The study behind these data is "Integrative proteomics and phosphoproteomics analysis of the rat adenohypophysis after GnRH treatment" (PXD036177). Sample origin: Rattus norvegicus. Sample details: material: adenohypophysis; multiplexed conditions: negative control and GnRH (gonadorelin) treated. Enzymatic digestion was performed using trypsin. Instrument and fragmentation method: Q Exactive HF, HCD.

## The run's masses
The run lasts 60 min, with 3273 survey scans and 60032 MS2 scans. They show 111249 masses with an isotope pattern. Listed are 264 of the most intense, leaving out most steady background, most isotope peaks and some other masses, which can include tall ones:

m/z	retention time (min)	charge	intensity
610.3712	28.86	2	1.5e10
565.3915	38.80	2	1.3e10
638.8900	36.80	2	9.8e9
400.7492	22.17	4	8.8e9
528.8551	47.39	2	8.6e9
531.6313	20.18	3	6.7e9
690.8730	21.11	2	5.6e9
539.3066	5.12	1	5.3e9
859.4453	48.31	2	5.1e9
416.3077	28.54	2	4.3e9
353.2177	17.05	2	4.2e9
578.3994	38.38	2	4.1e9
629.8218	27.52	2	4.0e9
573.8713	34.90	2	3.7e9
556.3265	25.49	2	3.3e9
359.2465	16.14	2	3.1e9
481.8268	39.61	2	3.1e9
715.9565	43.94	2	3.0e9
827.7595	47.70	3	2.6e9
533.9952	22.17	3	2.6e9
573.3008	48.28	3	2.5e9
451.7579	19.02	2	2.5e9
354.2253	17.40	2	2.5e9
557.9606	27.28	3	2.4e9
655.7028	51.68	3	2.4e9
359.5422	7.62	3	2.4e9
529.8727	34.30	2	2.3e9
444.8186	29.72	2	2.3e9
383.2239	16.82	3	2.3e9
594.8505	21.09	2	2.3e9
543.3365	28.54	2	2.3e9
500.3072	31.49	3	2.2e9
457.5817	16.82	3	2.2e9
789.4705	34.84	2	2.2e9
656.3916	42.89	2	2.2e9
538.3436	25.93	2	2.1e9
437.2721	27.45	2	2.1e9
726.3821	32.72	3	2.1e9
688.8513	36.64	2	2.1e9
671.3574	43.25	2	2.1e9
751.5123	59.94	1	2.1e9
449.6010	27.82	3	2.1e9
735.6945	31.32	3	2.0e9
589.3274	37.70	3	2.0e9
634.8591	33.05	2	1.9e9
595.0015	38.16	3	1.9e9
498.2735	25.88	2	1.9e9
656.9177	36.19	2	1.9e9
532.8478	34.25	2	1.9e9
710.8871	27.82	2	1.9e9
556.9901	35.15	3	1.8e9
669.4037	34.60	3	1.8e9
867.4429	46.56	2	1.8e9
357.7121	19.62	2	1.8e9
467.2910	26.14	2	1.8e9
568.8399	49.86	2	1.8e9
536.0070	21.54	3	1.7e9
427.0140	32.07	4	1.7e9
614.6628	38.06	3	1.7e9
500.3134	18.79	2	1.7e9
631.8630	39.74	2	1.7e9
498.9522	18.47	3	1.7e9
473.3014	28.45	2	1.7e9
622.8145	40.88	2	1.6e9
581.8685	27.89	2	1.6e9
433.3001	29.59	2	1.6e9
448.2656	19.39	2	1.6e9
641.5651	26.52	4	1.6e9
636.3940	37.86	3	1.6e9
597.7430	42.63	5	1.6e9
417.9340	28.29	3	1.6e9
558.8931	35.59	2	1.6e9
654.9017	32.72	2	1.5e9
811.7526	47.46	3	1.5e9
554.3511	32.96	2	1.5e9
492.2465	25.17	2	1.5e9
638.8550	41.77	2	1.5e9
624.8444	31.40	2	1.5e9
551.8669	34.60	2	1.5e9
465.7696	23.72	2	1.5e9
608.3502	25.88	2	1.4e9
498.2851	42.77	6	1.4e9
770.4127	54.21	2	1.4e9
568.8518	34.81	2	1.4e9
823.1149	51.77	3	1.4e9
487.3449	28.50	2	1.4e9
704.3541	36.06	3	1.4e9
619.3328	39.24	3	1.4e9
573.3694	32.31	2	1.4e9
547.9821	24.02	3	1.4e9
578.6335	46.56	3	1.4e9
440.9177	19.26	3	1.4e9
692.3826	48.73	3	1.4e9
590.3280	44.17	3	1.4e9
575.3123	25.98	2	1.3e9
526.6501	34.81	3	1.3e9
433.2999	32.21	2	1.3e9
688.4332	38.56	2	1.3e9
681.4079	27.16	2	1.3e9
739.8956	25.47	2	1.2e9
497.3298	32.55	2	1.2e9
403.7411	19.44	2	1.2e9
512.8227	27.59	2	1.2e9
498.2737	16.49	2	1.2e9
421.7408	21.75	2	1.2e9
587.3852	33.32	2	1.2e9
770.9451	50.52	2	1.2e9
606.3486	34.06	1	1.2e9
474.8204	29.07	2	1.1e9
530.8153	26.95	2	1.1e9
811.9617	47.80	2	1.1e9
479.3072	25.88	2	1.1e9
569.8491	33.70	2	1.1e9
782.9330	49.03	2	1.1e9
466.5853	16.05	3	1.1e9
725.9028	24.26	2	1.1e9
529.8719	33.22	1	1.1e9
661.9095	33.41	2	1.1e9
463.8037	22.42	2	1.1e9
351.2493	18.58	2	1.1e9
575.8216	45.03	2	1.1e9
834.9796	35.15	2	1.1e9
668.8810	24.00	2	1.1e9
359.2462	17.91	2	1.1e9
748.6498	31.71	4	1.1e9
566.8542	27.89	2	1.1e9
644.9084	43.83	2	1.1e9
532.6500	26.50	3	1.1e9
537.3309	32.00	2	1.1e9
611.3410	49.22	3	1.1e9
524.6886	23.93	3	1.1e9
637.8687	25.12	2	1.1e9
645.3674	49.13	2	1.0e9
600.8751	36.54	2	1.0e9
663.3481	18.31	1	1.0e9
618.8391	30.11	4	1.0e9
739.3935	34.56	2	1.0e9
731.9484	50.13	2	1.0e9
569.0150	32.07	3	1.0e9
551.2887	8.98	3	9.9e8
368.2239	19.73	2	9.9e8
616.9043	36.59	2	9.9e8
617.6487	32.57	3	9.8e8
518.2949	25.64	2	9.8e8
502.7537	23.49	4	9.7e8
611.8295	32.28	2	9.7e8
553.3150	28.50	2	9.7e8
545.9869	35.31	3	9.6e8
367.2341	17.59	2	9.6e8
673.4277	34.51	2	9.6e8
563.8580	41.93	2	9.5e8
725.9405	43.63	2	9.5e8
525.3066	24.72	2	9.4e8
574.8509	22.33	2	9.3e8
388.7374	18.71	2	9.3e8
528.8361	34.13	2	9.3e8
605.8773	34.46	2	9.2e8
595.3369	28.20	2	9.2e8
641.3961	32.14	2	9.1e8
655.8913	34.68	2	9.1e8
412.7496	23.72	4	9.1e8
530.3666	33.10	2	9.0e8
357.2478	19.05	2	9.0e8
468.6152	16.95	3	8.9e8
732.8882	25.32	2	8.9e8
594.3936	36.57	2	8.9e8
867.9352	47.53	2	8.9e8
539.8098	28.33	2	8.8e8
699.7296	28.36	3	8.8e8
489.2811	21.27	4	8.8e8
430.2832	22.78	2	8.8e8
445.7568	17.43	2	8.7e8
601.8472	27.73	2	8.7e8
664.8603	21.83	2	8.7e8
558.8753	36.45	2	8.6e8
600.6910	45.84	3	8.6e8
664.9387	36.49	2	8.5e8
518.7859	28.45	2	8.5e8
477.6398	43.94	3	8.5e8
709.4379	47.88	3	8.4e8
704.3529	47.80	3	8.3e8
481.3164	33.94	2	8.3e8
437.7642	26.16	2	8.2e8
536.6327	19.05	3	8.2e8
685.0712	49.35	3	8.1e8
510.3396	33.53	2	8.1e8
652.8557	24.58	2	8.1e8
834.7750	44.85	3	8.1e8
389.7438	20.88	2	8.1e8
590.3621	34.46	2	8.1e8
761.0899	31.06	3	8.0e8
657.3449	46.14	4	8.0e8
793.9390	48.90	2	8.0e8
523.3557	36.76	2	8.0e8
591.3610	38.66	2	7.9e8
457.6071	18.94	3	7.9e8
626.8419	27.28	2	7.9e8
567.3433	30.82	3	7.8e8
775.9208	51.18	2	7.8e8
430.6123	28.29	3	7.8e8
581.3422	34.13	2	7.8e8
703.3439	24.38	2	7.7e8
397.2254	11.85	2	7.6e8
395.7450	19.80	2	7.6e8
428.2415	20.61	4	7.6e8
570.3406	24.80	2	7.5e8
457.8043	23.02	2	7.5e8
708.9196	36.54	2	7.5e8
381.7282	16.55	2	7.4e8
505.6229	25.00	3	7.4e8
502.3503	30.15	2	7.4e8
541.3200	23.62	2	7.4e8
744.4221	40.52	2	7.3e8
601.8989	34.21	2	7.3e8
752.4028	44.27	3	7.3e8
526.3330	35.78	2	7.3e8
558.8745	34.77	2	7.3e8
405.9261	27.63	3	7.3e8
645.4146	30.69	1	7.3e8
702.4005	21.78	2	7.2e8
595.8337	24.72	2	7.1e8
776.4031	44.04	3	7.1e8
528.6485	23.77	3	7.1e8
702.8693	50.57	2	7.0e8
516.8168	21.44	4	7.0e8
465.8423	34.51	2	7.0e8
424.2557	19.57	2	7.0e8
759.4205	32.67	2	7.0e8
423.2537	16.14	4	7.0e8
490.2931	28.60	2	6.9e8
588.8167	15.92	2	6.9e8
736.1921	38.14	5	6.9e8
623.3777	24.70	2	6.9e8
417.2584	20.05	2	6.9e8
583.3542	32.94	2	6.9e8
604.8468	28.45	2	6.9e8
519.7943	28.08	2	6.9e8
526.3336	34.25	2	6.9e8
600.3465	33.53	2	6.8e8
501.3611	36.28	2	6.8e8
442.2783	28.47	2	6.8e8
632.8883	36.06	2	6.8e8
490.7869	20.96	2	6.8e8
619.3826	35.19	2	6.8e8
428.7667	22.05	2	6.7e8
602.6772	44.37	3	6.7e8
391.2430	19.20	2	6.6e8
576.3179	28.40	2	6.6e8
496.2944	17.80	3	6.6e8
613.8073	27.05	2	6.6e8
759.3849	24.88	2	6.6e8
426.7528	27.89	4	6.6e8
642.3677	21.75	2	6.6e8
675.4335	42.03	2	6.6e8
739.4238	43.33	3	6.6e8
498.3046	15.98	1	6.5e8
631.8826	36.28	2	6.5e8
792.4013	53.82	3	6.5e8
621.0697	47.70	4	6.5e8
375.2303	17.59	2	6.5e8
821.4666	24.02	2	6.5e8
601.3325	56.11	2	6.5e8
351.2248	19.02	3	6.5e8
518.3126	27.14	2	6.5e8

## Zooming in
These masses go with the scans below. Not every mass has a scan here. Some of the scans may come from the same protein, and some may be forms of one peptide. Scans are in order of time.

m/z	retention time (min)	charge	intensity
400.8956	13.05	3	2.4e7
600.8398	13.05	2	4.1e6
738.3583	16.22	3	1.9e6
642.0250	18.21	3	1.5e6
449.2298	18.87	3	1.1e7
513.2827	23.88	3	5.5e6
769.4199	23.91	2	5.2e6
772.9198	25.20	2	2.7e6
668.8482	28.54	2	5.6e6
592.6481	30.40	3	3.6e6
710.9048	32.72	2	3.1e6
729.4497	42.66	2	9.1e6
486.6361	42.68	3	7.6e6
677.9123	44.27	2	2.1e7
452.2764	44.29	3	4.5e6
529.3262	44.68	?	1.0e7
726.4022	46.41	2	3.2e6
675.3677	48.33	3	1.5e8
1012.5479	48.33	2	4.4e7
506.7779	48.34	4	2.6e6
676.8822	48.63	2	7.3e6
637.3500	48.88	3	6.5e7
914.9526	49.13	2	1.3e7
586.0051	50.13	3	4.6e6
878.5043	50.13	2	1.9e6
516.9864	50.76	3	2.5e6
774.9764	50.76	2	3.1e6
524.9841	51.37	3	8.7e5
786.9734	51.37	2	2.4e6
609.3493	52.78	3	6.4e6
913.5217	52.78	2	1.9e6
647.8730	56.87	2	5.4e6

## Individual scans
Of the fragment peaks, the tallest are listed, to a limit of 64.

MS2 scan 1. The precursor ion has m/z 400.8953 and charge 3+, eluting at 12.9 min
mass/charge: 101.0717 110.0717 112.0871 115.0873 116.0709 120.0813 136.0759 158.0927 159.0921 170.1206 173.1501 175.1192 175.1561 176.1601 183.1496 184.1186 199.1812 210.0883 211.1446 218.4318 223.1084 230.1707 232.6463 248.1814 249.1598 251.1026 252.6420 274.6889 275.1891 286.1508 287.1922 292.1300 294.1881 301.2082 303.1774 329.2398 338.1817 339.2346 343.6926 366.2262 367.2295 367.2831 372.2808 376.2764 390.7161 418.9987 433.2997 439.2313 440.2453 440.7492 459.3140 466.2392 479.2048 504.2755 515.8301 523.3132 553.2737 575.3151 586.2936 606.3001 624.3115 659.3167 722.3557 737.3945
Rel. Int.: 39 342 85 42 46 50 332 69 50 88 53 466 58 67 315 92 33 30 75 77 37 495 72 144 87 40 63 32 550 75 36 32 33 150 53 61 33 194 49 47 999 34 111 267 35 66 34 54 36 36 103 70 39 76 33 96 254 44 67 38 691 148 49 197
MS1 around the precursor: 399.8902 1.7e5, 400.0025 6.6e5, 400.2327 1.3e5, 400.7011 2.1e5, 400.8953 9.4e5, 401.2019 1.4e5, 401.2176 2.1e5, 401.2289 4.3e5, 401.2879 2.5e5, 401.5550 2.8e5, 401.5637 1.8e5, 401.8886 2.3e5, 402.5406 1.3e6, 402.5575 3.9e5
Fragment ions: y1 = 175.1192 | y2 = 303.1774 | y3 = 466.2392 | y4 = 553.2737 | y5 = 624.3115 | y6 = 737.3945 | b1 = 367.2295 | b1^2+ = 184.1186 | b2^2+ = 232.6463 | y1-17 = 158.0927 | y2-17 = 286.1508 | y5-18 = 606.3001 | b6-18^2+ = 440.7492 | a1 = 339.2346 | int. PL-28 = 183.1496 | int. PL = 211.1446 | int. SY-28 = 223.1084 | int. SY = 251.1026 | int. YQ = 292.1300 | Imm-Q = 101.0717 | Imm-H = 110.0717 | Imm-R-17 = 112.0871 | Imm-Y = 136.0759 | intact tag = 230.1707
Call: [TMT6plex]-HPLASYQR
Probability: 99%
Alternatives: none
From: CD48 antigen (Cd48, P10252)

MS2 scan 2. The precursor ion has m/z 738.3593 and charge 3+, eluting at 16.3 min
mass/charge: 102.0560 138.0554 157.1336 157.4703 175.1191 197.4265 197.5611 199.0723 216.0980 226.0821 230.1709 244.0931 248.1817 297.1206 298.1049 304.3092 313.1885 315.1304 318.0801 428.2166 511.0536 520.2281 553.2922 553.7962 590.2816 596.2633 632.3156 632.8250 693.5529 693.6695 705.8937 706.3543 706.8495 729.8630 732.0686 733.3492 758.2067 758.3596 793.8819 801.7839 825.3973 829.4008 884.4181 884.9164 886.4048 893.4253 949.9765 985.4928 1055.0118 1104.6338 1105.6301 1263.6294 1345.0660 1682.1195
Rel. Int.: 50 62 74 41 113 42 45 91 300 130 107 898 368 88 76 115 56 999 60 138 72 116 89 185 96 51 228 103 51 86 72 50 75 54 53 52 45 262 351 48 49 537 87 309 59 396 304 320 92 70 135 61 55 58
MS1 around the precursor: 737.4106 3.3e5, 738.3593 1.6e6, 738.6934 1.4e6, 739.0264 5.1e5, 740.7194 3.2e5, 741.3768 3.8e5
Fragment ions: none
Call: no peptide assigned

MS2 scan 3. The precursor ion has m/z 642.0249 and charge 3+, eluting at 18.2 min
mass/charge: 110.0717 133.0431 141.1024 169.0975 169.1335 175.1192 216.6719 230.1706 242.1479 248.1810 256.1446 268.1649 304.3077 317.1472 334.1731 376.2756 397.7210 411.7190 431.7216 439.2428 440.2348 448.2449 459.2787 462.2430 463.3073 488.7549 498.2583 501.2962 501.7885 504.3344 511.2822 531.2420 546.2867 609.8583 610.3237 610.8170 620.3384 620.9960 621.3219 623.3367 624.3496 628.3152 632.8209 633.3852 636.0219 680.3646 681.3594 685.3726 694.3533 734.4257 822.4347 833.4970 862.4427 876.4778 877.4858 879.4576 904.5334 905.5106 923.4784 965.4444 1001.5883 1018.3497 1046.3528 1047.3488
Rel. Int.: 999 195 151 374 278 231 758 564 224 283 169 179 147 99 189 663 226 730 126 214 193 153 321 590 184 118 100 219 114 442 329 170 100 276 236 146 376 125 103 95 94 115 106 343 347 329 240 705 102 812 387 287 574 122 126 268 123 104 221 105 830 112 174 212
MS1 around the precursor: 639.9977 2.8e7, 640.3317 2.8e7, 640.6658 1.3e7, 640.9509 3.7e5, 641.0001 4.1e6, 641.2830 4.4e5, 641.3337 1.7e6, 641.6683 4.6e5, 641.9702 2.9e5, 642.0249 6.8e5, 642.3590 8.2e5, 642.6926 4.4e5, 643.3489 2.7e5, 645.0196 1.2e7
Fragment ions: y1 = 376.2756 | y2 = 504.3344 | y3 = 633.3852 | y4 = 734.4257 | y5 = 833.4970 | y6 = 904.5334 | y7 = 1001.5883 | y7^2+ = 501.2962 | b2 = 459.2787 | b4 = 685.3726 | b5 = 822.4347 | b5^2+ = 411.7190 | b6 = 923.4784 | b6^2+ = 462.2430 | b8^2+ = 546.2867 | p-18^3+ = 636.0219 | int. PA-28 = 141.1024 | int. PA = 169.0975 | int. PAV = 268.1649 | int. PAVTE = 498.2583 | Imm-H = 110.0717 | intact tag = 230.1706
Call: [TMT6plex]-QTPEHTPAVTEQK[TMT6plex]
Probability: 99%
Alternatives: none
From: DnaJ (Hsp40) homolog, subfamily A, member 4 (Dnaja4, Q4QR73)

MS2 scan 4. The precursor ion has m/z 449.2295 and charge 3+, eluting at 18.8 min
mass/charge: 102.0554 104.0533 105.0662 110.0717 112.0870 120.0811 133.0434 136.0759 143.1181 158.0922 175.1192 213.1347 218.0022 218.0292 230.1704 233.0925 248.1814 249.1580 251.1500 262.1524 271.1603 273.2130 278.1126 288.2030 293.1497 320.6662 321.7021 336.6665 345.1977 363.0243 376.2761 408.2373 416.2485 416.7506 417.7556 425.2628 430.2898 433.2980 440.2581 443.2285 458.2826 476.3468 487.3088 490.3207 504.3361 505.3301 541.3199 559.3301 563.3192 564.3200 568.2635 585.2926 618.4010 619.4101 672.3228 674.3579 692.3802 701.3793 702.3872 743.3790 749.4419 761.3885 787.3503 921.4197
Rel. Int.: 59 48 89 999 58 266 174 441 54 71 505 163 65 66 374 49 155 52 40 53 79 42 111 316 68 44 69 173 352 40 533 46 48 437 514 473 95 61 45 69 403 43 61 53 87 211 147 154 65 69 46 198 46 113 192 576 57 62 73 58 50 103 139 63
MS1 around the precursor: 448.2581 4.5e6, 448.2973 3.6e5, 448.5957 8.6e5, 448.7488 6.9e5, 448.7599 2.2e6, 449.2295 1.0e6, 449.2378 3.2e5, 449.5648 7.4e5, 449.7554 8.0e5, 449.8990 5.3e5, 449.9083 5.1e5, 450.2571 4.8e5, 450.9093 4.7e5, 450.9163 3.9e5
Fragment ions: y1 = 175.1192 | y2 = 288.2030 | y3 = 425.2628 | y3^2+ = 213.1347 | y4 = 585.2926 | y4^2+ = 293.1497 | y5 = 672.3228 | y5^2+ = 336.6665 | y6 = 787.3503 | b1 = 345.1977 | b2 = 458.2826 | b3 = 559.3301 | b4 = 674.3579 | b5 = 761.3885 | b6 = 921.4197 | y1-17 = 158.0922 | y3-17 = 408.2373 | y4-17 = 568.2635 | b3-18 = 541.3199 | b5-18 = 743.3790 | a2 = 430.2898 | p-18^3+ = 443.2285 | int. HL = 251.1500 | Imm-H = 110.0717 | Imm-R-17 = 112.0870 | Imm-C(cam) = 133.0434 | intact tag = 230.1704
Call: [TMT6plex]-N[Deamidated]LTDSC[Carbamidomethyl]HLR
Probability: 99%
Alternatives: none
From: CD48 antigen (Cd48, P10252)

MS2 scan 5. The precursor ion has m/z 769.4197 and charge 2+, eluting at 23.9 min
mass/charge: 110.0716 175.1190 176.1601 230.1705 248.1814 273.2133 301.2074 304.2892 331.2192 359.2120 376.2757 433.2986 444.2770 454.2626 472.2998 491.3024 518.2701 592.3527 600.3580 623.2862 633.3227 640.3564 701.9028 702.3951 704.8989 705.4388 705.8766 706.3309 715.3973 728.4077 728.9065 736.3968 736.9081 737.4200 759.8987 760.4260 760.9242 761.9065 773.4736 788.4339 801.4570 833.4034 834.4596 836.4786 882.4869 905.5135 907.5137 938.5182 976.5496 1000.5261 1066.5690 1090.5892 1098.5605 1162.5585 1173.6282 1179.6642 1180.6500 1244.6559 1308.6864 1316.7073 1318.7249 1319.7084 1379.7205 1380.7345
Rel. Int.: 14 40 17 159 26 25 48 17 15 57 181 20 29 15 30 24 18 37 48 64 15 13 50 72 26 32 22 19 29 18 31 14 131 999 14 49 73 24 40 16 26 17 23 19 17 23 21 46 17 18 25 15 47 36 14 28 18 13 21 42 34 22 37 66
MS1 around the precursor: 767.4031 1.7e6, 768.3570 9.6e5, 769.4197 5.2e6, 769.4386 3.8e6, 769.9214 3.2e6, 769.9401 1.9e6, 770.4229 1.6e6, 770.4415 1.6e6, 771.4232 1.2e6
Fragment ions: y1 = 376.2757 | y2 = 491.3024 | y3 = 592.3527 | y4 = 705.4388 | y6 = 905.5135 | y7 = 976.5496 | y8 = 1090.5892 | b1 = 301.2074 | b4 = 633.3227 | b6 = 833.4034 | b9 = 1162.5585 | y9-64 = 1173.6282 | b7-64 = 882.4869 | b9-64 = 1098.5605 | a1 = 273.2133 | p-64^2+ = 737.4200 | intact tag = 230.1705
Call: [TMT6plex]-AM[Oxidation]NAAEITDK[TMT6plex]
Probability: 99%
Alternatives: none
From: ADP-ribosylation factor 1 (Arf1, P84079) (or a close relative)

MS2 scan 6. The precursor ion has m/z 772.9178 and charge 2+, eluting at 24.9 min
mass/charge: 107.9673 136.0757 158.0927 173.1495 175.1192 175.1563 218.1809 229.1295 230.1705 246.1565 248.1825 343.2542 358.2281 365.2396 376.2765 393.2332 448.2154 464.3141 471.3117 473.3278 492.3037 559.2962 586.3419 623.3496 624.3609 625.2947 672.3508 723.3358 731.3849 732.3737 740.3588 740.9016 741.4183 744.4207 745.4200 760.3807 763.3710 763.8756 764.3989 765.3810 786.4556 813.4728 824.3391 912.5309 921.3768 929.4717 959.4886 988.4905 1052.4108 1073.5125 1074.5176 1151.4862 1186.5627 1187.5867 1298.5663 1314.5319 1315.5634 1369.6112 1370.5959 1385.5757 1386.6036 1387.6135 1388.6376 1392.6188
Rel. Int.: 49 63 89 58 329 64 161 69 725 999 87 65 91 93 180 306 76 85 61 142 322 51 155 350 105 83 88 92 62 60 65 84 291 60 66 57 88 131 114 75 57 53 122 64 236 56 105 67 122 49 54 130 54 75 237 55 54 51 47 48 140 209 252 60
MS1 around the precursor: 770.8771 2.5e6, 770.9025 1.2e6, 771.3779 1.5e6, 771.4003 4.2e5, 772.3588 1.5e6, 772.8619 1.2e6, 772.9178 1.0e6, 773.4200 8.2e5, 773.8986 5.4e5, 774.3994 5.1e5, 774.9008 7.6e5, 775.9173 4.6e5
Fragment ions: y1 = 175.1192 | y6 = 732.3737 | y8 = 959.4886 | y9 = 1074.5176 | y10 = 1187.5867 | b1 = 358.2281 | b2 = 471.3117 | b3 = 586.3419 | b5 = 813.4728 | b6 = 912.5309 | y1-17 = 158.0927 | p-17^2+ = 764.3989 | intact tag = 230.1705
Call: [TMT6plex]-QLDQVVSENQR
Probability: 90%
Alternatives: none
From: Cyclic AMP-dependent transcription factor ATF-6 alpha (Atf6, G3V909)

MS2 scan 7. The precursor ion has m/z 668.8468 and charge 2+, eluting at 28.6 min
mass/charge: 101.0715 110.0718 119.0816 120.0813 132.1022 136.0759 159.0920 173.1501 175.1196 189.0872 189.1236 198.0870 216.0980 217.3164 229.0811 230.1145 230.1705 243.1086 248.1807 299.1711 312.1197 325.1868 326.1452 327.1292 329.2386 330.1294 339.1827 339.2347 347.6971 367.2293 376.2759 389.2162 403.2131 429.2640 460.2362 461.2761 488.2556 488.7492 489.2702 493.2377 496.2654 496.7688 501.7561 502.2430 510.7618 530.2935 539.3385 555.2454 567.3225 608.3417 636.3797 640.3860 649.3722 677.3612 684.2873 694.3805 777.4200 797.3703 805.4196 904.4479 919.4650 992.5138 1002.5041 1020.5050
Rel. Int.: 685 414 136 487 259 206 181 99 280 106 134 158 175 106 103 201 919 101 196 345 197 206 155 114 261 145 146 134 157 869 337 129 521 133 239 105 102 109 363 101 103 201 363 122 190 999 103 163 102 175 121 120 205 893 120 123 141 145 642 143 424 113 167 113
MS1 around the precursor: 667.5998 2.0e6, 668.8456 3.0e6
Fragment ions: y1 = 132.1022 | y2 = 189.1236 | b1 = 367.2293 | b2 = 530.2935 | b3 = 677.3612 | b4 = 805.4196 | b4^2+ = 403.2131 | b5 = 919.4650 | b5^2+ = 460.2362 | b6 = 1020.5050 | b6^2+ = 510.7618 | y3-18 = 299.1711 | b6-18 = 1002.5041 | b6-18^2+ = 501.7561 | b6-17^2+ = 502.2430 | a1 = 339.2347 | a3 = 649.3722 | a4 = 777.4200 | a6 = 992.5138 | int. NT-18 = 198.0870 | int. NT = 216.0980 | int. TQ = 230.1145 | int. QN = 243.1086 | Imm-Q = 101.0715 | Imm-H = 110.0718 | Imm-F = 120.0813 | Imm-Y = 136.0759 | intact tag = 230.1705
Call: [TMT6plex]-HYFQNTQGL
Probability: 99%
Alternatives: none
From: ADP-ribosylation factor 1 (Arf1, P84079) (or a close relative)

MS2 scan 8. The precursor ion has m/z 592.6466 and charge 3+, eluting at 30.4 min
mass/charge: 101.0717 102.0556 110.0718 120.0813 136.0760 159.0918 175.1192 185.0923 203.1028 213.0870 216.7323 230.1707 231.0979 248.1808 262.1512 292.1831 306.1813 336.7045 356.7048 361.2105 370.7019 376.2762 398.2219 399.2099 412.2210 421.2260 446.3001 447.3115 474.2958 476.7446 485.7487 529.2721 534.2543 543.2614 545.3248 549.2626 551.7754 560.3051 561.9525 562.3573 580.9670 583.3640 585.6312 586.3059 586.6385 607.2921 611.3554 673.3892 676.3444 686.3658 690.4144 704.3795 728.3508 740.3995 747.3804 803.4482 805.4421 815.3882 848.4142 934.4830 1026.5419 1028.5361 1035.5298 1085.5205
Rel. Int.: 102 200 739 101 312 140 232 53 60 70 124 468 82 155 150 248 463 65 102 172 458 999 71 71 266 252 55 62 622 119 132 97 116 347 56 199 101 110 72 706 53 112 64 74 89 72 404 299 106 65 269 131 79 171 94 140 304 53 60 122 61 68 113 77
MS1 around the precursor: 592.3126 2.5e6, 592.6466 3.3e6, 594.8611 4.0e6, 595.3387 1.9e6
Fragment ions: y1 = 376.2762 | y2 = 562.3573 | y3 = 690.4144 | y4 = 805.4421 | y5 = 934.4830 | y6 = 1035.5298 | b1 = 361.2105 | b2 = 474.2958 | b3 = 611.3554 | b3^2+ = 306.1813 | b4 = 740.3995 | b4^2+ = 370.7019 | b5^2+ = 421.2260 | b6^2+ = 485.7487 | b7 = 1085.5205 | b7^2+ = 543.2614 | b8^2+ = 607.2921 | y2-17 = 545.3248 | y3-17 = 673.3892 | b5-18^2+ = 412.2210 | b6-18^2+ = 476.7446 | b7-18^2+ = 534.2543 | a2 = 446.3001 | a3 = 583.3640 | p-18^3+ = 586.3059 | p-17^3+ = 586.6385 | int. ET-28 = 203.1028 | int. ET-18 = 213.0870 | int. ET = 231.0979 | Imm-Q = 101.0717 | Imm-E = 102.0556 | Imm-H = 110.0718 | Imm-W = 159.0918 | intact tag = 230.1707
Call: [TMT6plex]-MLHETEDQWK[TMT6plex] via the M+1 peak
Probability: 99%
Alternatives: none
From: CD48 antigen (Cd48, P10252)

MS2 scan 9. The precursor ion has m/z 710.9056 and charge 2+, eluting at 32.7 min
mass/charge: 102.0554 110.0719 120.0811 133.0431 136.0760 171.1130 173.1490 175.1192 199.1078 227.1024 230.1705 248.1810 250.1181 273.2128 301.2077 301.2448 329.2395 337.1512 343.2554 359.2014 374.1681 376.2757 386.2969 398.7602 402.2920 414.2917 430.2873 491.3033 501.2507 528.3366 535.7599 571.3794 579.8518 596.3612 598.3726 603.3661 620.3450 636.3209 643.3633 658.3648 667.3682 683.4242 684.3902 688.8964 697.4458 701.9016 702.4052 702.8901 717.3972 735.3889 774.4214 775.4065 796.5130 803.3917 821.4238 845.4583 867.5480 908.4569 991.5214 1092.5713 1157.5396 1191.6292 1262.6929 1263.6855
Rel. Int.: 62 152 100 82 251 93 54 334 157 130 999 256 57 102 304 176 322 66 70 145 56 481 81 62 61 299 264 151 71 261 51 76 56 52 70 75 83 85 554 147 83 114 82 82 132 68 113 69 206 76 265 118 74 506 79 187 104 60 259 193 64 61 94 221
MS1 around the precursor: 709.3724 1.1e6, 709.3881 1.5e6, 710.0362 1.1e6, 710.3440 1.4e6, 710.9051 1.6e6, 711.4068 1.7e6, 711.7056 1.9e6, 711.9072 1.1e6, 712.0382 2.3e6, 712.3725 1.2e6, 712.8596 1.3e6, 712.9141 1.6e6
Fragment ions: y1 = 175.1192 | y9 = 991.5214 | y10 = 1092.5713 | b1 = 329.2395 | b2 = 430.2873 | b4 = 598.3726 | b5 = 697.4458 | b6 = 796.5130 | b7 = 867.5480 | y3-17 = 374.1681 | a1 = 301.2448 | a2 = 402.2920 | p-18^2+ = 701.9016 | Imm-E = 102.0554 | Imm-Y = 136.0760 | intact tag = 230.1705 | p-18^2+ iso1 = 702.4052
Call: [TMT6plex]-VTPAVVAYSER
Probability: 99%
Alternatives: none
From: Heat shock 70 kDa protein 14 (Hspa14, Q6AYB4)

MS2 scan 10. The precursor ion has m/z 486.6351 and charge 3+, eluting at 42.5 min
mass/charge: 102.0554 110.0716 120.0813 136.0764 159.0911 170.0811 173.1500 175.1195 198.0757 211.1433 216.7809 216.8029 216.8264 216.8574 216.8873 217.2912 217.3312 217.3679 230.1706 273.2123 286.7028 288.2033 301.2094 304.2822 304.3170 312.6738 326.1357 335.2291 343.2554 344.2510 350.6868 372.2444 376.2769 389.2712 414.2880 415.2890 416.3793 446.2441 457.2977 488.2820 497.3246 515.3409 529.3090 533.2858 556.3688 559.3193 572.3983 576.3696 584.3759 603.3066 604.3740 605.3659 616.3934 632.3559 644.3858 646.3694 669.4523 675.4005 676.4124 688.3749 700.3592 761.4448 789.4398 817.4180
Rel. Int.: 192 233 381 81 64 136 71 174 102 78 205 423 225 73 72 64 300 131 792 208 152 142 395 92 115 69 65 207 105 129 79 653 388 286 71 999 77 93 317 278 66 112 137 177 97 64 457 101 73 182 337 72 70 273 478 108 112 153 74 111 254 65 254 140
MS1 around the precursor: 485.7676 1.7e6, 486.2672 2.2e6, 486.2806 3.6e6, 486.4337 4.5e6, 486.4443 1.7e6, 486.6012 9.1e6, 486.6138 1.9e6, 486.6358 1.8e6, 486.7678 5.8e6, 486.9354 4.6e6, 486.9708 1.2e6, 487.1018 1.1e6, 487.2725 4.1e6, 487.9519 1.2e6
Fragment ions: y1 = 376.2769 | y3 = 572.3983 | y3^2+ = 286.7028 | y4 = 669.4523 | y4^2+ = 335.2291 | b1 = 343.2554 | b2 = 457.2977 | b4 = 675.4005 | b5 = 789.4398 | a3 = 576.3696 | Imm-F = 120.0813 | intact tag = 230.1706
Call: [TMT6plex]-LNFANPPVK[TMT6plex]
Probability: 99%
Alternatives: none
From: mitogen-activated protein kinase kinase (Map2k4, A0ABK0L269)

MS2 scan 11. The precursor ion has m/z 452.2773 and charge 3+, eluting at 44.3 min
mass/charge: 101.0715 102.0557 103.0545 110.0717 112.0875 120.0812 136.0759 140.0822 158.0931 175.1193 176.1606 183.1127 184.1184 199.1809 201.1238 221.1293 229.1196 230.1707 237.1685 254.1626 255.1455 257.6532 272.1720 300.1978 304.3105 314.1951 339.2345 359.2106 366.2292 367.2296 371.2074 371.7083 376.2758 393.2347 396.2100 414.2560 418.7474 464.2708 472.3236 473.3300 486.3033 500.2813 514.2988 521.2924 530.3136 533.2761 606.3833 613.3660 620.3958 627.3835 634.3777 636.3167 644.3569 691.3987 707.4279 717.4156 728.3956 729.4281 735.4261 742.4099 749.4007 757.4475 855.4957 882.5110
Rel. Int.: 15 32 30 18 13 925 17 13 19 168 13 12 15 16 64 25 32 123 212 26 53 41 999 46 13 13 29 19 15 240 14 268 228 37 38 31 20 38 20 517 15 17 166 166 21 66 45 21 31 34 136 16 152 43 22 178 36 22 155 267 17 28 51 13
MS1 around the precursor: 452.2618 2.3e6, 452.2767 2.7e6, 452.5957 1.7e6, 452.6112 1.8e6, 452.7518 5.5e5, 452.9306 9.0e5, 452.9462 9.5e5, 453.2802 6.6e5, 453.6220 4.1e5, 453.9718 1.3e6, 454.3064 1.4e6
Fragment ions: y1 = 376.2758 | y2 = 473.3300 | y2^2+ = 237.1685 | y3 = 620.3958 | b1 = 393.2347 | b2 = 464.2708 | b3 = 521.2924 | b4 = 634.3777 | b5 = 735.4261 | b5-18 = 717.4156 | a4 = 606.3833 | a5 = 707.4279 | Imm-F = 120.0812 | Imm-Y = 136.0759 | intact tag = 230.1707
Call: [TMT6plex]-YAGLTFPK[TMT6plex]
Probability: 99%
Alternatives: none
From: Mitogen-activated protein kinase 10 (Mapk10, P49187)
Probably co-isolated: [TMT6plex]-HFLDIIDPR/3 at m/z 452.26, with y1 = 175.1193 | y2 = 272.1720 | y4 = 500.2813 | b2 = 514.2988 | y5 = 613.3660 | b3 = 627.3835 | y6 = 728.3956 | b4 = 742.4099 | b5 = 855.4957

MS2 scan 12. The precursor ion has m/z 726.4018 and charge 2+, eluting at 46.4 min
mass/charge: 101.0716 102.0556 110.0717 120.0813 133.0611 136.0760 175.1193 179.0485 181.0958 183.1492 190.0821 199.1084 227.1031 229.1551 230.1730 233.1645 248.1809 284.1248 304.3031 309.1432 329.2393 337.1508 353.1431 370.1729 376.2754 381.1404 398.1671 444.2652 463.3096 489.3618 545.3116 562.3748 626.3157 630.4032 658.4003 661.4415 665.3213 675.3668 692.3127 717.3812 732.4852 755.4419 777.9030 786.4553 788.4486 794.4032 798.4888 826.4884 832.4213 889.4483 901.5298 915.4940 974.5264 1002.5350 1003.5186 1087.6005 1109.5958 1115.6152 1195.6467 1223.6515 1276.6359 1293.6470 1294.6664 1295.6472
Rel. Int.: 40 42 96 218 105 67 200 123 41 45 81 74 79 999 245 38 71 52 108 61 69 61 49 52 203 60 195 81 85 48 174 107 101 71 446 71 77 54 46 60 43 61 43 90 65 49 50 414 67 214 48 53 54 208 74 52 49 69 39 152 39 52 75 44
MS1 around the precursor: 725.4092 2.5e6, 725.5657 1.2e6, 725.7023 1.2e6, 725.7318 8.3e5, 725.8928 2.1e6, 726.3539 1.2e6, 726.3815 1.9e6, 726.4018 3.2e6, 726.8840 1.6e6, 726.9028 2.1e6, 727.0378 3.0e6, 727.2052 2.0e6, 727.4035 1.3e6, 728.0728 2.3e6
Fragment ions: y2 = 229.1551 | y6 = 626.3157 | y8 = 794.4032 | b1 = 329.2393 | b2 = 444.2652 | b3 = 545.3116 | b4 = 658.4003 | b5 = 755.4419 | b6 = 826.4884 | b9 = 1109.5958 | b10 = 1223.6515 | a4 = 630.4032 | a6 = 798.4888 | a10 = 1195.6467 | int. PEG = 284.1248 | int. PEGN = 398.1671 | Imm-E = 102.0556
Call: [TMT6plex]-VDTLPAPEGNPL
Probability: 99%
Alternatives: none
From: Diacylglycerol kinase theta (Dgkq, D3ZEY4)
Probably co-isolated: [TMT6plex]-NPYALLGEGEC[Carbamidomethyl]/2 at m/z 726.36, with y1 = 179.0485 | b4 = 675.3668 | b5 = 788.4486 | b6 = 901.5298 | b8 = 1087.6005

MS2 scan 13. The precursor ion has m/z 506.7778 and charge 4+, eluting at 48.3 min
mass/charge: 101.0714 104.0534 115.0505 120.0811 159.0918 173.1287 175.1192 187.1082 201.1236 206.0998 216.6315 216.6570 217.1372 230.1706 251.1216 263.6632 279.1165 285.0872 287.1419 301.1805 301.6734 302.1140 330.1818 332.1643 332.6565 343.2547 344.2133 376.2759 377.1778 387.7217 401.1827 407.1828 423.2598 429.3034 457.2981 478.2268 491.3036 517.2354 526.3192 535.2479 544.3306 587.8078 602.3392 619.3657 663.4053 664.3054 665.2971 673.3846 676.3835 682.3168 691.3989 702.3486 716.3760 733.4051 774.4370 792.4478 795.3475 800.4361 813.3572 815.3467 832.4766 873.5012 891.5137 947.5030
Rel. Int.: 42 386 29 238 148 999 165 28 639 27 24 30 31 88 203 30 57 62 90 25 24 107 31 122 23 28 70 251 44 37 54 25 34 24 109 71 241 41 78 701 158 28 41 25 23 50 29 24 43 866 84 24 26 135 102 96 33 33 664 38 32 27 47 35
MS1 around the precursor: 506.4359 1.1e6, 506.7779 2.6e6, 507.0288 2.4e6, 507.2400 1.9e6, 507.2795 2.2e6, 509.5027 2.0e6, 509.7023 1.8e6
Fragment ions: y1 = 376.2759 | y2 = 491.3036 | y3 = 619.3657 | y4 = 676.3835 | y5 = 733.4051 | y6 = 832.4766 | y7 = 947.5030 | b1 = 344.2133 | b2 = 457.2981 | b3 = 544.3306 | b4 = 691.3989 | b5 = 792.4478 | b6 = 891.5137 | y3-17 = 602.3392 | y3-18^2+ = 301.1805 | y3-17^2+ = 301.6734 | y4-17^2+ = 330.1818 | y5-17 = 716.3760 | b3-18 = 526.3192 | b4-18 = 673.3846 | b5-18 = 774.4370 | b6-18 = 873.5012 | a2 = 429.3034 | a4 = 663.4053 | int. VWD = 401.1827 | Imm-Q = 101.0714 | Imm-F = 120.0811 | Imm-W = 159.0918 | intact tag = 230.1706
Call: [TMT6plex]-NISFTVWDVGGQDK[TMT6plex]
Probability: 99%
Alternatives: none
From: ADP-ribosylation factor 1 (Arf1, P84079) (or a close relative)

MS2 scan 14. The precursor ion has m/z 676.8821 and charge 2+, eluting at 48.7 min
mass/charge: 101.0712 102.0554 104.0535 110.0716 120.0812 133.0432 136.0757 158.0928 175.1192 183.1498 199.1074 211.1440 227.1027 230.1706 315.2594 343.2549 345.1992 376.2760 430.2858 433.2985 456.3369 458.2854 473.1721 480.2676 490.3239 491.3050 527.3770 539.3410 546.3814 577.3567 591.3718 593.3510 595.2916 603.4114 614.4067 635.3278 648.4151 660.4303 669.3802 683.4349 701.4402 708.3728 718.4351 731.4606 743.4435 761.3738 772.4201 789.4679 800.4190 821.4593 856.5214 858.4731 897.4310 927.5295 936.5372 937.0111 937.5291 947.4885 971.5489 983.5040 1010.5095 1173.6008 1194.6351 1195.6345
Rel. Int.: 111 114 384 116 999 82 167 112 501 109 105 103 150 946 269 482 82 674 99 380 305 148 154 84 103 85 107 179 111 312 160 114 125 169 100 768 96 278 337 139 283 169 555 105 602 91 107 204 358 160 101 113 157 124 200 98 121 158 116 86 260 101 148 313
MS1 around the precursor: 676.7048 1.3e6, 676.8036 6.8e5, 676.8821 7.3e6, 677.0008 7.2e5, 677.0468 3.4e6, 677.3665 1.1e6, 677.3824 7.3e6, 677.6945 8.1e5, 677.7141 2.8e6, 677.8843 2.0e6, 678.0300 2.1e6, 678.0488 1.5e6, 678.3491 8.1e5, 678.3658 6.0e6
Fragment ions: y1 = 175.1192 | y5 = 635.3278 | y7 = 897.4310 | y8 = 1010.5095 | b1 = 343.2549 | b2 = 456.3369 | b3 = 603.4114 | b4 = 718.4351 | b5 = 789.4679 | b6 = 936.5372 | y1-17 = 158.0928 | a1 = 315.2594 | Imm-Q = 101.0712 | Imm-F = 120.0812 | intact tag = 230.1706
Call: [TMT6plex]-LLFDAFNQR
Probability: 99%
Alternatives: none
From: Phagosome assembly factor 1 (Phaf1, O08654)
Probably co-isolated: [TMT6plex]-IIASSPEMDLPTVSALR/3 at m/z 677.05, with b3 = 527.3770 | b4 = 614.4067 | b5 = 701.4402 | y7 = 743.4435 | y8 = 856.5214 | y9 = 971.5489 | b9 = 1173.6008

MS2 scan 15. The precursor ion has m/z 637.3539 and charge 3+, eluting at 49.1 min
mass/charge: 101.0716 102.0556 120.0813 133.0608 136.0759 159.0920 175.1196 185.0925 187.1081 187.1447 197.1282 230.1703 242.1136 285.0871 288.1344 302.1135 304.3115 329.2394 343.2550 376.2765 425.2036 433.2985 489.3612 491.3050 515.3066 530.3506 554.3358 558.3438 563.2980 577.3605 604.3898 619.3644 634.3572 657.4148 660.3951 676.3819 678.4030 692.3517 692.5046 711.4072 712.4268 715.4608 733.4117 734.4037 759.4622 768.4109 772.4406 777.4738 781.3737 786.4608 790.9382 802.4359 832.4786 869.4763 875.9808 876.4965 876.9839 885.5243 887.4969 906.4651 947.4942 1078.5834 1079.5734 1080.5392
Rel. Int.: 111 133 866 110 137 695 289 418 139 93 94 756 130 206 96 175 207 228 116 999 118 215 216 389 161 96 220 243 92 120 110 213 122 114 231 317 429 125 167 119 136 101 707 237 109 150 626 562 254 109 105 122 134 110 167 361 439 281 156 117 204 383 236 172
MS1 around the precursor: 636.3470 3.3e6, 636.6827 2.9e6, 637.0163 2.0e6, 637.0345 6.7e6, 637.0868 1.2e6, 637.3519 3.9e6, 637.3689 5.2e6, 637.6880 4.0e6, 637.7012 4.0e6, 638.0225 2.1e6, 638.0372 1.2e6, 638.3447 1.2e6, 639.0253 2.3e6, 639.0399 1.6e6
Against scan 13, the neutral mass is about 114.04 Da lighter. The peaks in common include scan 13's y1, y2, y3, y4, y5, y6 and y7. Shifted by that mass: scan 13's b2 to 343.2550 (b1 here), b4 to 577.3605 (b3 here), b5 to 678.4030 (b4 here), b6 to 777.4738 (b5 here).
Fragment ions: y1 = 376.2765 | y2 = 491.3050 | y3 = 619.3644 | y4 = 676.3819 | y5 = 733.4117 | y6 = 832.4786 | y7 = 947.4942 | b1 = 343.2550 | b3 = 577.3605 | b4 = 678.4030 | b5 = 777.4738 | b7 = 1078.5834 | b4-18 = 660.3951 | b5-18 = 759.4622 | int. WD = 302.1135 | Imm-Q = 101.0716 | Imm-F = 120.0813 | Imm-W = 159.0920 | intact tag = 230.1703
Call: [TMT6plex]-ISFTVWDVGGQDK[TMT6plex]
Probability: 99%
Alternatives: none
From: ADP-ribosylation factor 1 (Arf1, P84079) (or a close relative)

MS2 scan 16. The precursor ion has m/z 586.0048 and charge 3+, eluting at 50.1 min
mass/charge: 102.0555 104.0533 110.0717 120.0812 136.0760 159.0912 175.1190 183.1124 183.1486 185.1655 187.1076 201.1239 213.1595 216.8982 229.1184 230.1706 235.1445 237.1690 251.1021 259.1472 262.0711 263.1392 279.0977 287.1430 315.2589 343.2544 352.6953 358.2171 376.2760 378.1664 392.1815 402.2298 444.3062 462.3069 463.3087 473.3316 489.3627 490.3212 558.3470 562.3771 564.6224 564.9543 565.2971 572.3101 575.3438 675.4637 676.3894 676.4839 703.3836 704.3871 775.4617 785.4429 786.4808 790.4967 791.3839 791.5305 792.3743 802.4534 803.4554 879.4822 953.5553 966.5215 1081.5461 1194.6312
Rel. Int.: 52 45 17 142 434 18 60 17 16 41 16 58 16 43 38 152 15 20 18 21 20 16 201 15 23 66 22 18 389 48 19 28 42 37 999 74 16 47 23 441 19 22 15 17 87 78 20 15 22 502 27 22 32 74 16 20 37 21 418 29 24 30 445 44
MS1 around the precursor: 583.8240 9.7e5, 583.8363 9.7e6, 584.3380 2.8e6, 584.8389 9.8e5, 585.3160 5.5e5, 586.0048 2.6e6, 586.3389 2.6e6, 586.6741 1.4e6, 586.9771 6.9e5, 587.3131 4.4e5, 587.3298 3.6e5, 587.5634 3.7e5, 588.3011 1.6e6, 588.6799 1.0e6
Fragment ions: y1 = 376.2760 | y2 = 463.3087 | y3 = 562.3771 | y4 = 675.4637 | y5 = 790.4967 | y6 = 953.5553 | b1 = 343.2544 | b2 = 444.3062 | b3 = 575.3438 | b4 = 704.3871 | b5 = 803.4554 | b6 = 966.5215 | b7 = 1081.5461 | b8 = 1194.6312 | b5-18 = 785.4429 | a1 = 315.2589 | a4 = 676.3894 | a5 = 775.4617 | int. LV-28 = 185.1655 | int. VS = 187.1076 | int. EV-28 = 201.1239 | int. LV = 213.1595 | int. EV = 229.1184 | int. VY-28 = 235.1445 | int. YD-28 = 251.1021 | int. VY = 263.1392 | int. YD = 279.0977 | int. VYD = 378.1664 | int. EVY = 392.1815 | Imm-E = 102.0555 | Imm-M = 104.0533 | Imm-Y = 136.0760 | intact tag = 230.1706
Call: [TMT6plex]-ITMEVYDLVSK[TMT6plex]
Probability: 99%
Alternatives: none
From: CD48 antigen (Cd48, P10252)

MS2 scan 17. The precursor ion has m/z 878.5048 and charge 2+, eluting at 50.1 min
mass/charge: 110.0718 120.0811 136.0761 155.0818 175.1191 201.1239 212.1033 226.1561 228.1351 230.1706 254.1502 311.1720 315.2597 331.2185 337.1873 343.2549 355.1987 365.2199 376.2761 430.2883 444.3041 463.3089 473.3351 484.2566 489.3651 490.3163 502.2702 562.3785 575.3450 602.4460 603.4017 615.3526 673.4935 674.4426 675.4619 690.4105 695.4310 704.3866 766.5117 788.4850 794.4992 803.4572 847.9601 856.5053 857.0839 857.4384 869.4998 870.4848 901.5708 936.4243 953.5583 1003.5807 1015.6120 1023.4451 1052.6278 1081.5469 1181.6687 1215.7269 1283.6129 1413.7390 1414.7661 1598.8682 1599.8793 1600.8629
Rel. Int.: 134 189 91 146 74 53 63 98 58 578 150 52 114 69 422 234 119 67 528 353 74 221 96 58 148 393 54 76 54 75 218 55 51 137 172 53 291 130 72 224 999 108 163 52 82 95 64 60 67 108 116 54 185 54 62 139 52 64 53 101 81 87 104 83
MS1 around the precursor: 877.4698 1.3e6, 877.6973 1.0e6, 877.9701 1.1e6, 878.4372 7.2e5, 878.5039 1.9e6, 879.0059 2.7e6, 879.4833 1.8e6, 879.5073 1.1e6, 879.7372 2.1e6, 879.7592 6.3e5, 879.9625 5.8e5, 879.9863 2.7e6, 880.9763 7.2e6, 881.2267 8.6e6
Same neutral mass as scan 16, in a different charge state and at about the same time. Shared peaks include that scan's b4, b5, b7, y1, y2, y3, y4 and y6.
Fragment ions: y1 = 376.2761 | y2 = 463.3089 | y3 = 562.3785 | y4 = 675.4619 | y6 = 953.5583 | y7 = 1052.6278 | y8 = 1181.6687 | b1 = 343.2549 | b2 = 444.3041 | b3 = 575.3450 | b4 = 704.3866 | b5 = 803.4572 | b7 = 1081.5469 | a1 = 315.2597 | p-18^2+ = 869.4998 | Imm-Y = 136.0761 | intact tag = 230.1706
Call: [TMT6plex]-ITMEVYDLVSK[TMT6plex]
Probability: 99%
Alternatives: none
From: CD48 antigen (Cd48, P10252)

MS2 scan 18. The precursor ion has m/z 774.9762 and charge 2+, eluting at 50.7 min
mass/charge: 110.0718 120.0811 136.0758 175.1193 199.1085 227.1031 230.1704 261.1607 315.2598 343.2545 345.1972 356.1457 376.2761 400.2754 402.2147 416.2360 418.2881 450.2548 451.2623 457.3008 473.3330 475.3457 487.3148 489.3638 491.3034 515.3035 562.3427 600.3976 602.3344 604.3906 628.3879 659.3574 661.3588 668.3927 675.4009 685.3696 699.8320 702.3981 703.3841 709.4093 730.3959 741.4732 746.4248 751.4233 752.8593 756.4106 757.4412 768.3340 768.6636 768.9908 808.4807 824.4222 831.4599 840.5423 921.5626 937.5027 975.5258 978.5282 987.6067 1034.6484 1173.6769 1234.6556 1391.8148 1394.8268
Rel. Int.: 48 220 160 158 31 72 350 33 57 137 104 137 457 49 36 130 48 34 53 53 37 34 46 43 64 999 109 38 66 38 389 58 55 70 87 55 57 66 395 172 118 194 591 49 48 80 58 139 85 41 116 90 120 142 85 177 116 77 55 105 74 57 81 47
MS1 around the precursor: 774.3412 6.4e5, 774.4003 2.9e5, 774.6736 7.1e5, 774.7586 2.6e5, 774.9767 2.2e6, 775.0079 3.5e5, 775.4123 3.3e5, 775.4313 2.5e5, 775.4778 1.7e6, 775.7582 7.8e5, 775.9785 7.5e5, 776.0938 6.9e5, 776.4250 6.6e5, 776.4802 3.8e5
Fragment ions: y1 = 376.2761 | y2 = 491.3034 | y3 = 562.3427 | y4 = 709.4093 | y5 = 808.4807 | y6 = 921.5626 | y7 = 1034.6484 | b1 = 345.1972 | b2 = 416.2360 | b3 = 515.3035 | b4 = 628.3879 | b5 = 741.4732 | b6 = 840.5423 | b7 = 987.6067 | b9 = 1173.6769 | a4 = 600.3976 | Imm-F = 120.0811 | intact tag = 230.1704
Call: [TMT6plex]-DAVLLVFAN[Deamidated]K[TMT6plex]
Probability: 99%
Alternatives: none
From: ADP-ribosylation factor 1 (Arf1, P84079) (or a close relative)

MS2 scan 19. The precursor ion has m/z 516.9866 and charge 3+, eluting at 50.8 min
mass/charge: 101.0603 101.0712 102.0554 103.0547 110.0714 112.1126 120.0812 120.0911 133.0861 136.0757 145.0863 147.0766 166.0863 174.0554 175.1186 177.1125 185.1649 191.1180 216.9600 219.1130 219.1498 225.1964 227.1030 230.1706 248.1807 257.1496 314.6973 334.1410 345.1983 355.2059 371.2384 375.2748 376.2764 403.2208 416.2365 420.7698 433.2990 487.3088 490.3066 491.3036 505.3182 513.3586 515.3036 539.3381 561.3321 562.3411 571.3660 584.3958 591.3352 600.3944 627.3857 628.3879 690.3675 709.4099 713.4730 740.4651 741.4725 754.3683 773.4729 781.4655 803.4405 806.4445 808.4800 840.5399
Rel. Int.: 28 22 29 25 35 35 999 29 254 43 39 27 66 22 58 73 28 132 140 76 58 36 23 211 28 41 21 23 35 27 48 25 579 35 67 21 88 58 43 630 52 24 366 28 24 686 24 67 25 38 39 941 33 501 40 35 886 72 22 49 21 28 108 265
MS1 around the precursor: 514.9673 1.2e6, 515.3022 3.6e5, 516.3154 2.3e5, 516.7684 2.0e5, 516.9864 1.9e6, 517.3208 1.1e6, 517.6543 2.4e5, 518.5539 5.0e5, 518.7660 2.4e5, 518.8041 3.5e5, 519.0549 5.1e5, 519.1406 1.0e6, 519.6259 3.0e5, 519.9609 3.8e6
Same neutral mass as scan 18, at another charge and at about the same time. Recurring here: scan 18's b4, b5, b6, y1, y2, y3, y4 and y5.
Fragment ions: y1 = 376.2764 | y2 = 491.3036 | y3 = 562.3411 | y4 = 709.4099 | y4^2+ = 355.2059 | y5 = 808.4800 | b1 = 345.1983 | b2 = 416.2365 | b3 = 515.3036 | b4 = 628.3879 | b5 = 741.4725 | b6 = 840.5399 | a3 = 487.3088 | a4 = 600.3944 | a5 = 713.4730 | int. FA-28 = 191.1180 | int. FA = 219.1130 | int. FAN[Deamidated] = 334.1410 | Imm-F = 120.0812 | intact tag = 230.1706
Call: [TMT6plex]-DAVLLVFAN[Deamidated]K[TMT6plex]
Probability: 99%
Alternatives: none
From: ADP-ribosylation factor 1 (Arf1, P84079) (or a close relative)

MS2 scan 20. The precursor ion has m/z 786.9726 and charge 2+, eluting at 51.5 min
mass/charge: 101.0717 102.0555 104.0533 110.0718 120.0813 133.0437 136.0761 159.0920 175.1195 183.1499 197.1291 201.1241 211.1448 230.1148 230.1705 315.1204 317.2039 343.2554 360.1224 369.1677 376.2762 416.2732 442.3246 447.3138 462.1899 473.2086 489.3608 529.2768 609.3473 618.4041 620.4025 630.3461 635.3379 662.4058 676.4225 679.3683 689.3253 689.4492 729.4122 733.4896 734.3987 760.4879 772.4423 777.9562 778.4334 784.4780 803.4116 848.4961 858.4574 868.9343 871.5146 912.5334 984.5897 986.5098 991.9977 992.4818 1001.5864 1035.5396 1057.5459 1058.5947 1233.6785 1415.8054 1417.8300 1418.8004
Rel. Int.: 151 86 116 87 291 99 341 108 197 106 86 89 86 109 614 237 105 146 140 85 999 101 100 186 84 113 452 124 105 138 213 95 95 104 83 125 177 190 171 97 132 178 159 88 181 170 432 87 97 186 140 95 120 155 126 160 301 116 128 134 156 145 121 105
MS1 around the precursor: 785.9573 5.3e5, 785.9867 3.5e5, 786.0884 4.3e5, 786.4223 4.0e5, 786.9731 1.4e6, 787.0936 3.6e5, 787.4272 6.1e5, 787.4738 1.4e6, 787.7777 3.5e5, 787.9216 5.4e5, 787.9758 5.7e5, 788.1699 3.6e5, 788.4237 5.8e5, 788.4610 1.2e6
Fragment ions: y1 = 175.1195 | y9 = 1058.5947 | b1 = 317.2039 | b2 = 416.2732 | b5 = 772.4423 | b6 = 871.5146 | b7 = 984.5897 | y7-17 = 784.4780 | y8-18 = 912.5334 | p-18^2+ = 777.9562 | Imm-Q = 101.0717 | Imm-E = 102.0555 | Imm-F = 120.0813 | intact tag = 230.1705
Call: [TMT6plex]-SVVQEVLPLFGR
Probability: 90%
Alternatives: none
From: Diacylglycerol kinase theta (Dgkq, D3ZEY4)

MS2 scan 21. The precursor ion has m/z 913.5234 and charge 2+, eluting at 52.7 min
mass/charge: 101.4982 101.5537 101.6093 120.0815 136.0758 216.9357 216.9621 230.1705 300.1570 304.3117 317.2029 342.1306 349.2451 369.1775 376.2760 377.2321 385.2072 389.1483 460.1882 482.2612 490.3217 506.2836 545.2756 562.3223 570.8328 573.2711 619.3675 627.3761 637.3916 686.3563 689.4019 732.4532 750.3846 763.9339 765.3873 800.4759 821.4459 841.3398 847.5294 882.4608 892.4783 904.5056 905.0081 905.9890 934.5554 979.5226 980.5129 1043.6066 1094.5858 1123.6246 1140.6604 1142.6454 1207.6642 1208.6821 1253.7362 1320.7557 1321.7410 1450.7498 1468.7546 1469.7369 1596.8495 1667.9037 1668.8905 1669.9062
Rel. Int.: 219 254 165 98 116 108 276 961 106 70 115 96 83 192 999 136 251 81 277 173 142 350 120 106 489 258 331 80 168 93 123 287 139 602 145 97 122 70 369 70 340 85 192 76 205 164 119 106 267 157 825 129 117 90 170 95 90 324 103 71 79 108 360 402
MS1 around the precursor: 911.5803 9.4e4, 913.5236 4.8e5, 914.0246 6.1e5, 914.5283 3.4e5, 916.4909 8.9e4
Fragment ions: y1 = 376.2760 | y2 = 490.3217 | y3 = 637.3916 | y5 = 847.5294 | y6 = 934.5554 | y7 = 1094.5858 | y8 = 1207.6642 | y9 = 1320.7557 | b1 = 377.2321 | b2 = 506.2836 | b3 = 619.3675 | b4 = 732.4532 | b5 = 892.4783 | b6 = 979.5226 | b10 = 1450.7498 | a1 = 349.2451 | p-18^2+ = 904.5056 | p-17^2+ = 905.0081 | Imm-F = 120.0815 | intact tag = 230.1705
Call: [TMT6plex]-FELLC[Carbamidomethyl]SPLFNK[TMT6plex]
Probability: 99%
Alternatives: none
From: Heat shock 70 kDa protein 14 (Hspa14, Q6AYB4)

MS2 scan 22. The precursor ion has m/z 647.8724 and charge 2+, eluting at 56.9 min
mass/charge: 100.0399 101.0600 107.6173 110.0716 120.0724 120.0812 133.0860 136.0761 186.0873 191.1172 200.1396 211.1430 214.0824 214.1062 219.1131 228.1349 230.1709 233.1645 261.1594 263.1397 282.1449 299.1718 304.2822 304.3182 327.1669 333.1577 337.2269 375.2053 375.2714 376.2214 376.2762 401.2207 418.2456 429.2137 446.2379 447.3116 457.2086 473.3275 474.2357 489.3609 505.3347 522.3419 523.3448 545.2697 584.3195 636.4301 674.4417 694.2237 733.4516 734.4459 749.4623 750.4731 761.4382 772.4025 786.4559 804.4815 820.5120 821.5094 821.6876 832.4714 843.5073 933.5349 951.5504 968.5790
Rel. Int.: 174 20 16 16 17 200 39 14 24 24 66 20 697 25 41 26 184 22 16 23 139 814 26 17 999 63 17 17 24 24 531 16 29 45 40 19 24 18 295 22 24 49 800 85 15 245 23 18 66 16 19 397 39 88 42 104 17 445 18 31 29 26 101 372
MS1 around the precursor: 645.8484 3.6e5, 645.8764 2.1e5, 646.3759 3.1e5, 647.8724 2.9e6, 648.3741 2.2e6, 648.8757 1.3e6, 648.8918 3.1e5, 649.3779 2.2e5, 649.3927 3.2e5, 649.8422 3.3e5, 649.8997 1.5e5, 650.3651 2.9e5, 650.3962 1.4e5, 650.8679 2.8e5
Fragment ions: y1 = 376.2762 | y2 = 523.3448 | y3 = 636.4301 | y4 = 750.4731 | y5 = 821.5094 | y6 = 968.5790 | b1 = 100.0399 | b2 = 214.0824 | b3 = 327.1669 | b4 = 474.2357 | b5 = 545.2697 | b7 = 772.4025 | y2-18 = 505.3347 | y4-17 = 733.4516 | y5-17 = 804.4815 | y6-17 = 951.5504 | b4-17 = 457.2086 | a2 = 186.0873 | a3 = 299.1718 | a4 = 446.2379 | int. FA-28 = 191.1172 | int. NI-28 = 200.1396 | int. FA = 219.1131 | int. NI = 228.1349 | int. IF-28 = 233.1645 | int. IF = 261.1594 | int. FAN = 333.1577 | int. NIF = 375.2053 | Imm-F = 120.0812 | intact tag = 230.1709
Call: [Acetyl]-GNIFANLFK[TMT6plex]
Probability: 99%
Alternatives: none
From: ADP-ribosylation factor 1 (Arf1, P84079)

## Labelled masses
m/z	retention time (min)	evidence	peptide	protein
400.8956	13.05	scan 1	[TMT6plex]-HPLASYQR	Cd48
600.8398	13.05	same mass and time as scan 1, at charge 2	[TMT6plex]-HPLASYQR	Cd48
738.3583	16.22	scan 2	unassigned	-
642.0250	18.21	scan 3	[TMT6plex]-QTPEHTPAVTEQK[TMT6plex]	Dnaja4
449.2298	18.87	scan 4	[TMT6plex]-N[Deamidated]LTDSC[Carbamidomethyl]HLR	Cd48
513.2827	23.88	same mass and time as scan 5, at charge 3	[TMT6plex]-AM[Oxidation]NAAEITDK[TMT6plex]	Arf1 (or a close relative)
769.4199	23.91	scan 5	[TMT6plex]-AM[Oxidation]NAAEITDK[TMT6plex]	Arf1 (or a close relative)
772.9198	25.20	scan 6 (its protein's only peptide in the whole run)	[TMT6plex]-QLDQVVSENQR	Atf6 (rests on one peptide)
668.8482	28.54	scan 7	[TMT6plex]-HYFQNTQGL	Arf1 (or a close relative)
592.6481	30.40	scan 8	[TMT6plex]-MLHETEDQWK[TMT6plex] via the M+1 peak	Cd48
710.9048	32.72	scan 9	[TMT6plex]-VTPAVVAYSER	Hspa14
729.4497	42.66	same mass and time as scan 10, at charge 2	[TMT6plex]-LNFANPPVK[TMT6plex]	Map2k4
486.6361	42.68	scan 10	[TMT6plex]-LNFANPPVK[TMT6plex]	Map2k4
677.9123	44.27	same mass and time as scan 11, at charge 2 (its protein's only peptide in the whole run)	[TMT6plex]-YAGLTFPK[TMT6plex]	Mapk10 (rests on one peptide)
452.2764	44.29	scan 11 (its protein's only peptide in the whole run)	[TMT6plex]-YAGLTFPK[TMT6plex]	Mapk10 (rests on one peptide)
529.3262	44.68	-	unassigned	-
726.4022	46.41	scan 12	[TMT6plex]-VDTLPAPEGNPL	Dgkq
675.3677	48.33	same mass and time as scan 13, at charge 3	[TMT6plex]-NISFTVWDVGGQDK[TMT6plex]	Arf1 (or a close relative)
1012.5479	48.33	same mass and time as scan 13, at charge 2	[TMT6plex]-NISFTVWDVGGQDK[TMT6plex]	Arf1 (or a close relative)
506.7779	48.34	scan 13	[TMT6plex]-NISFTVWDVGGQDK[TMT6plex]	Arf1 (or a close relative)
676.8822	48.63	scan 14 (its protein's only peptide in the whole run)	[TMT6plex]-LLFDAFNQR	Phaf1 (rests on one peptide)
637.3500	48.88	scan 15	[TMT6plex]-ISFTVWDVGGQDK[TMT6plex]	Arf1 (or a close relative)
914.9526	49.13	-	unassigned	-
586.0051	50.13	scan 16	[TMT6plex]-ITMEVYDLVSK[TMT6plex]	Cd48
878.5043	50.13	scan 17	[TMT6plex]-ITMEVYDLVSK[TMT6plex]	Cd48
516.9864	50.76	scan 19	[TMT6plex]-DAVLLVFAN[Deamidated]K[TMT6plex]	Arf1 (or a close relative)
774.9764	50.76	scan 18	[TMT6plex]-DAVLLVFAN[Deamidated]K[TMT6plex]	Arf1 (or a close relative)
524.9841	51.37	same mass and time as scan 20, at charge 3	[TMT6plex]-SVVQEVLPLFGR	Dgkq
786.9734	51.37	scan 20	[TMT6plex]-SVVQEVLPLFGR	Dgkq
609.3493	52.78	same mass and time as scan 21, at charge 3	[TMT6plex]-FELLC[Carbamidomethyl]SPLFNK[TMT6plex]	Hspa14
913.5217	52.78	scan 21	[TMT6plex]-FELLC[Carbamidomethyl]SPLFNK[TMT6plex]	Hspa14
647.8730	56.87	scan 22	[Acetyl]-GNIFANLFK[TMT6plex]	Arf1

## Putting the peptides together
- Scans 1, 4, 8, 16 and 17: 4 peptides of CD48 antigen (Cd48, P10252). These scans cover residues 46-53, 110-130 and 140-148 of its 240 residues.
- Scans 5, 7, 13, 15, 18, 19 and 22: 6 peptides of ADP-ribosylation factor 1 (Arf1, P84079). These scans cover residues 2-10, 60-73, 80-88, 118-127 and 133-142 of its 181 residues. 5 of the peptides could also come from a close relative.
- Scans 9 and 21: 2 peptides of Heat shock 70 kDa protein 14 (Hspa14, Q6AYB4). These scans cover residues 34-44 and 300-310 of its 509 residues.
- Scans 12 and 20: 2 peptides of Diacylglycerol kinase theta (Dgkq, D3ZEY4). These scans cover residues 420-431 and 926-937 of its 937 residues.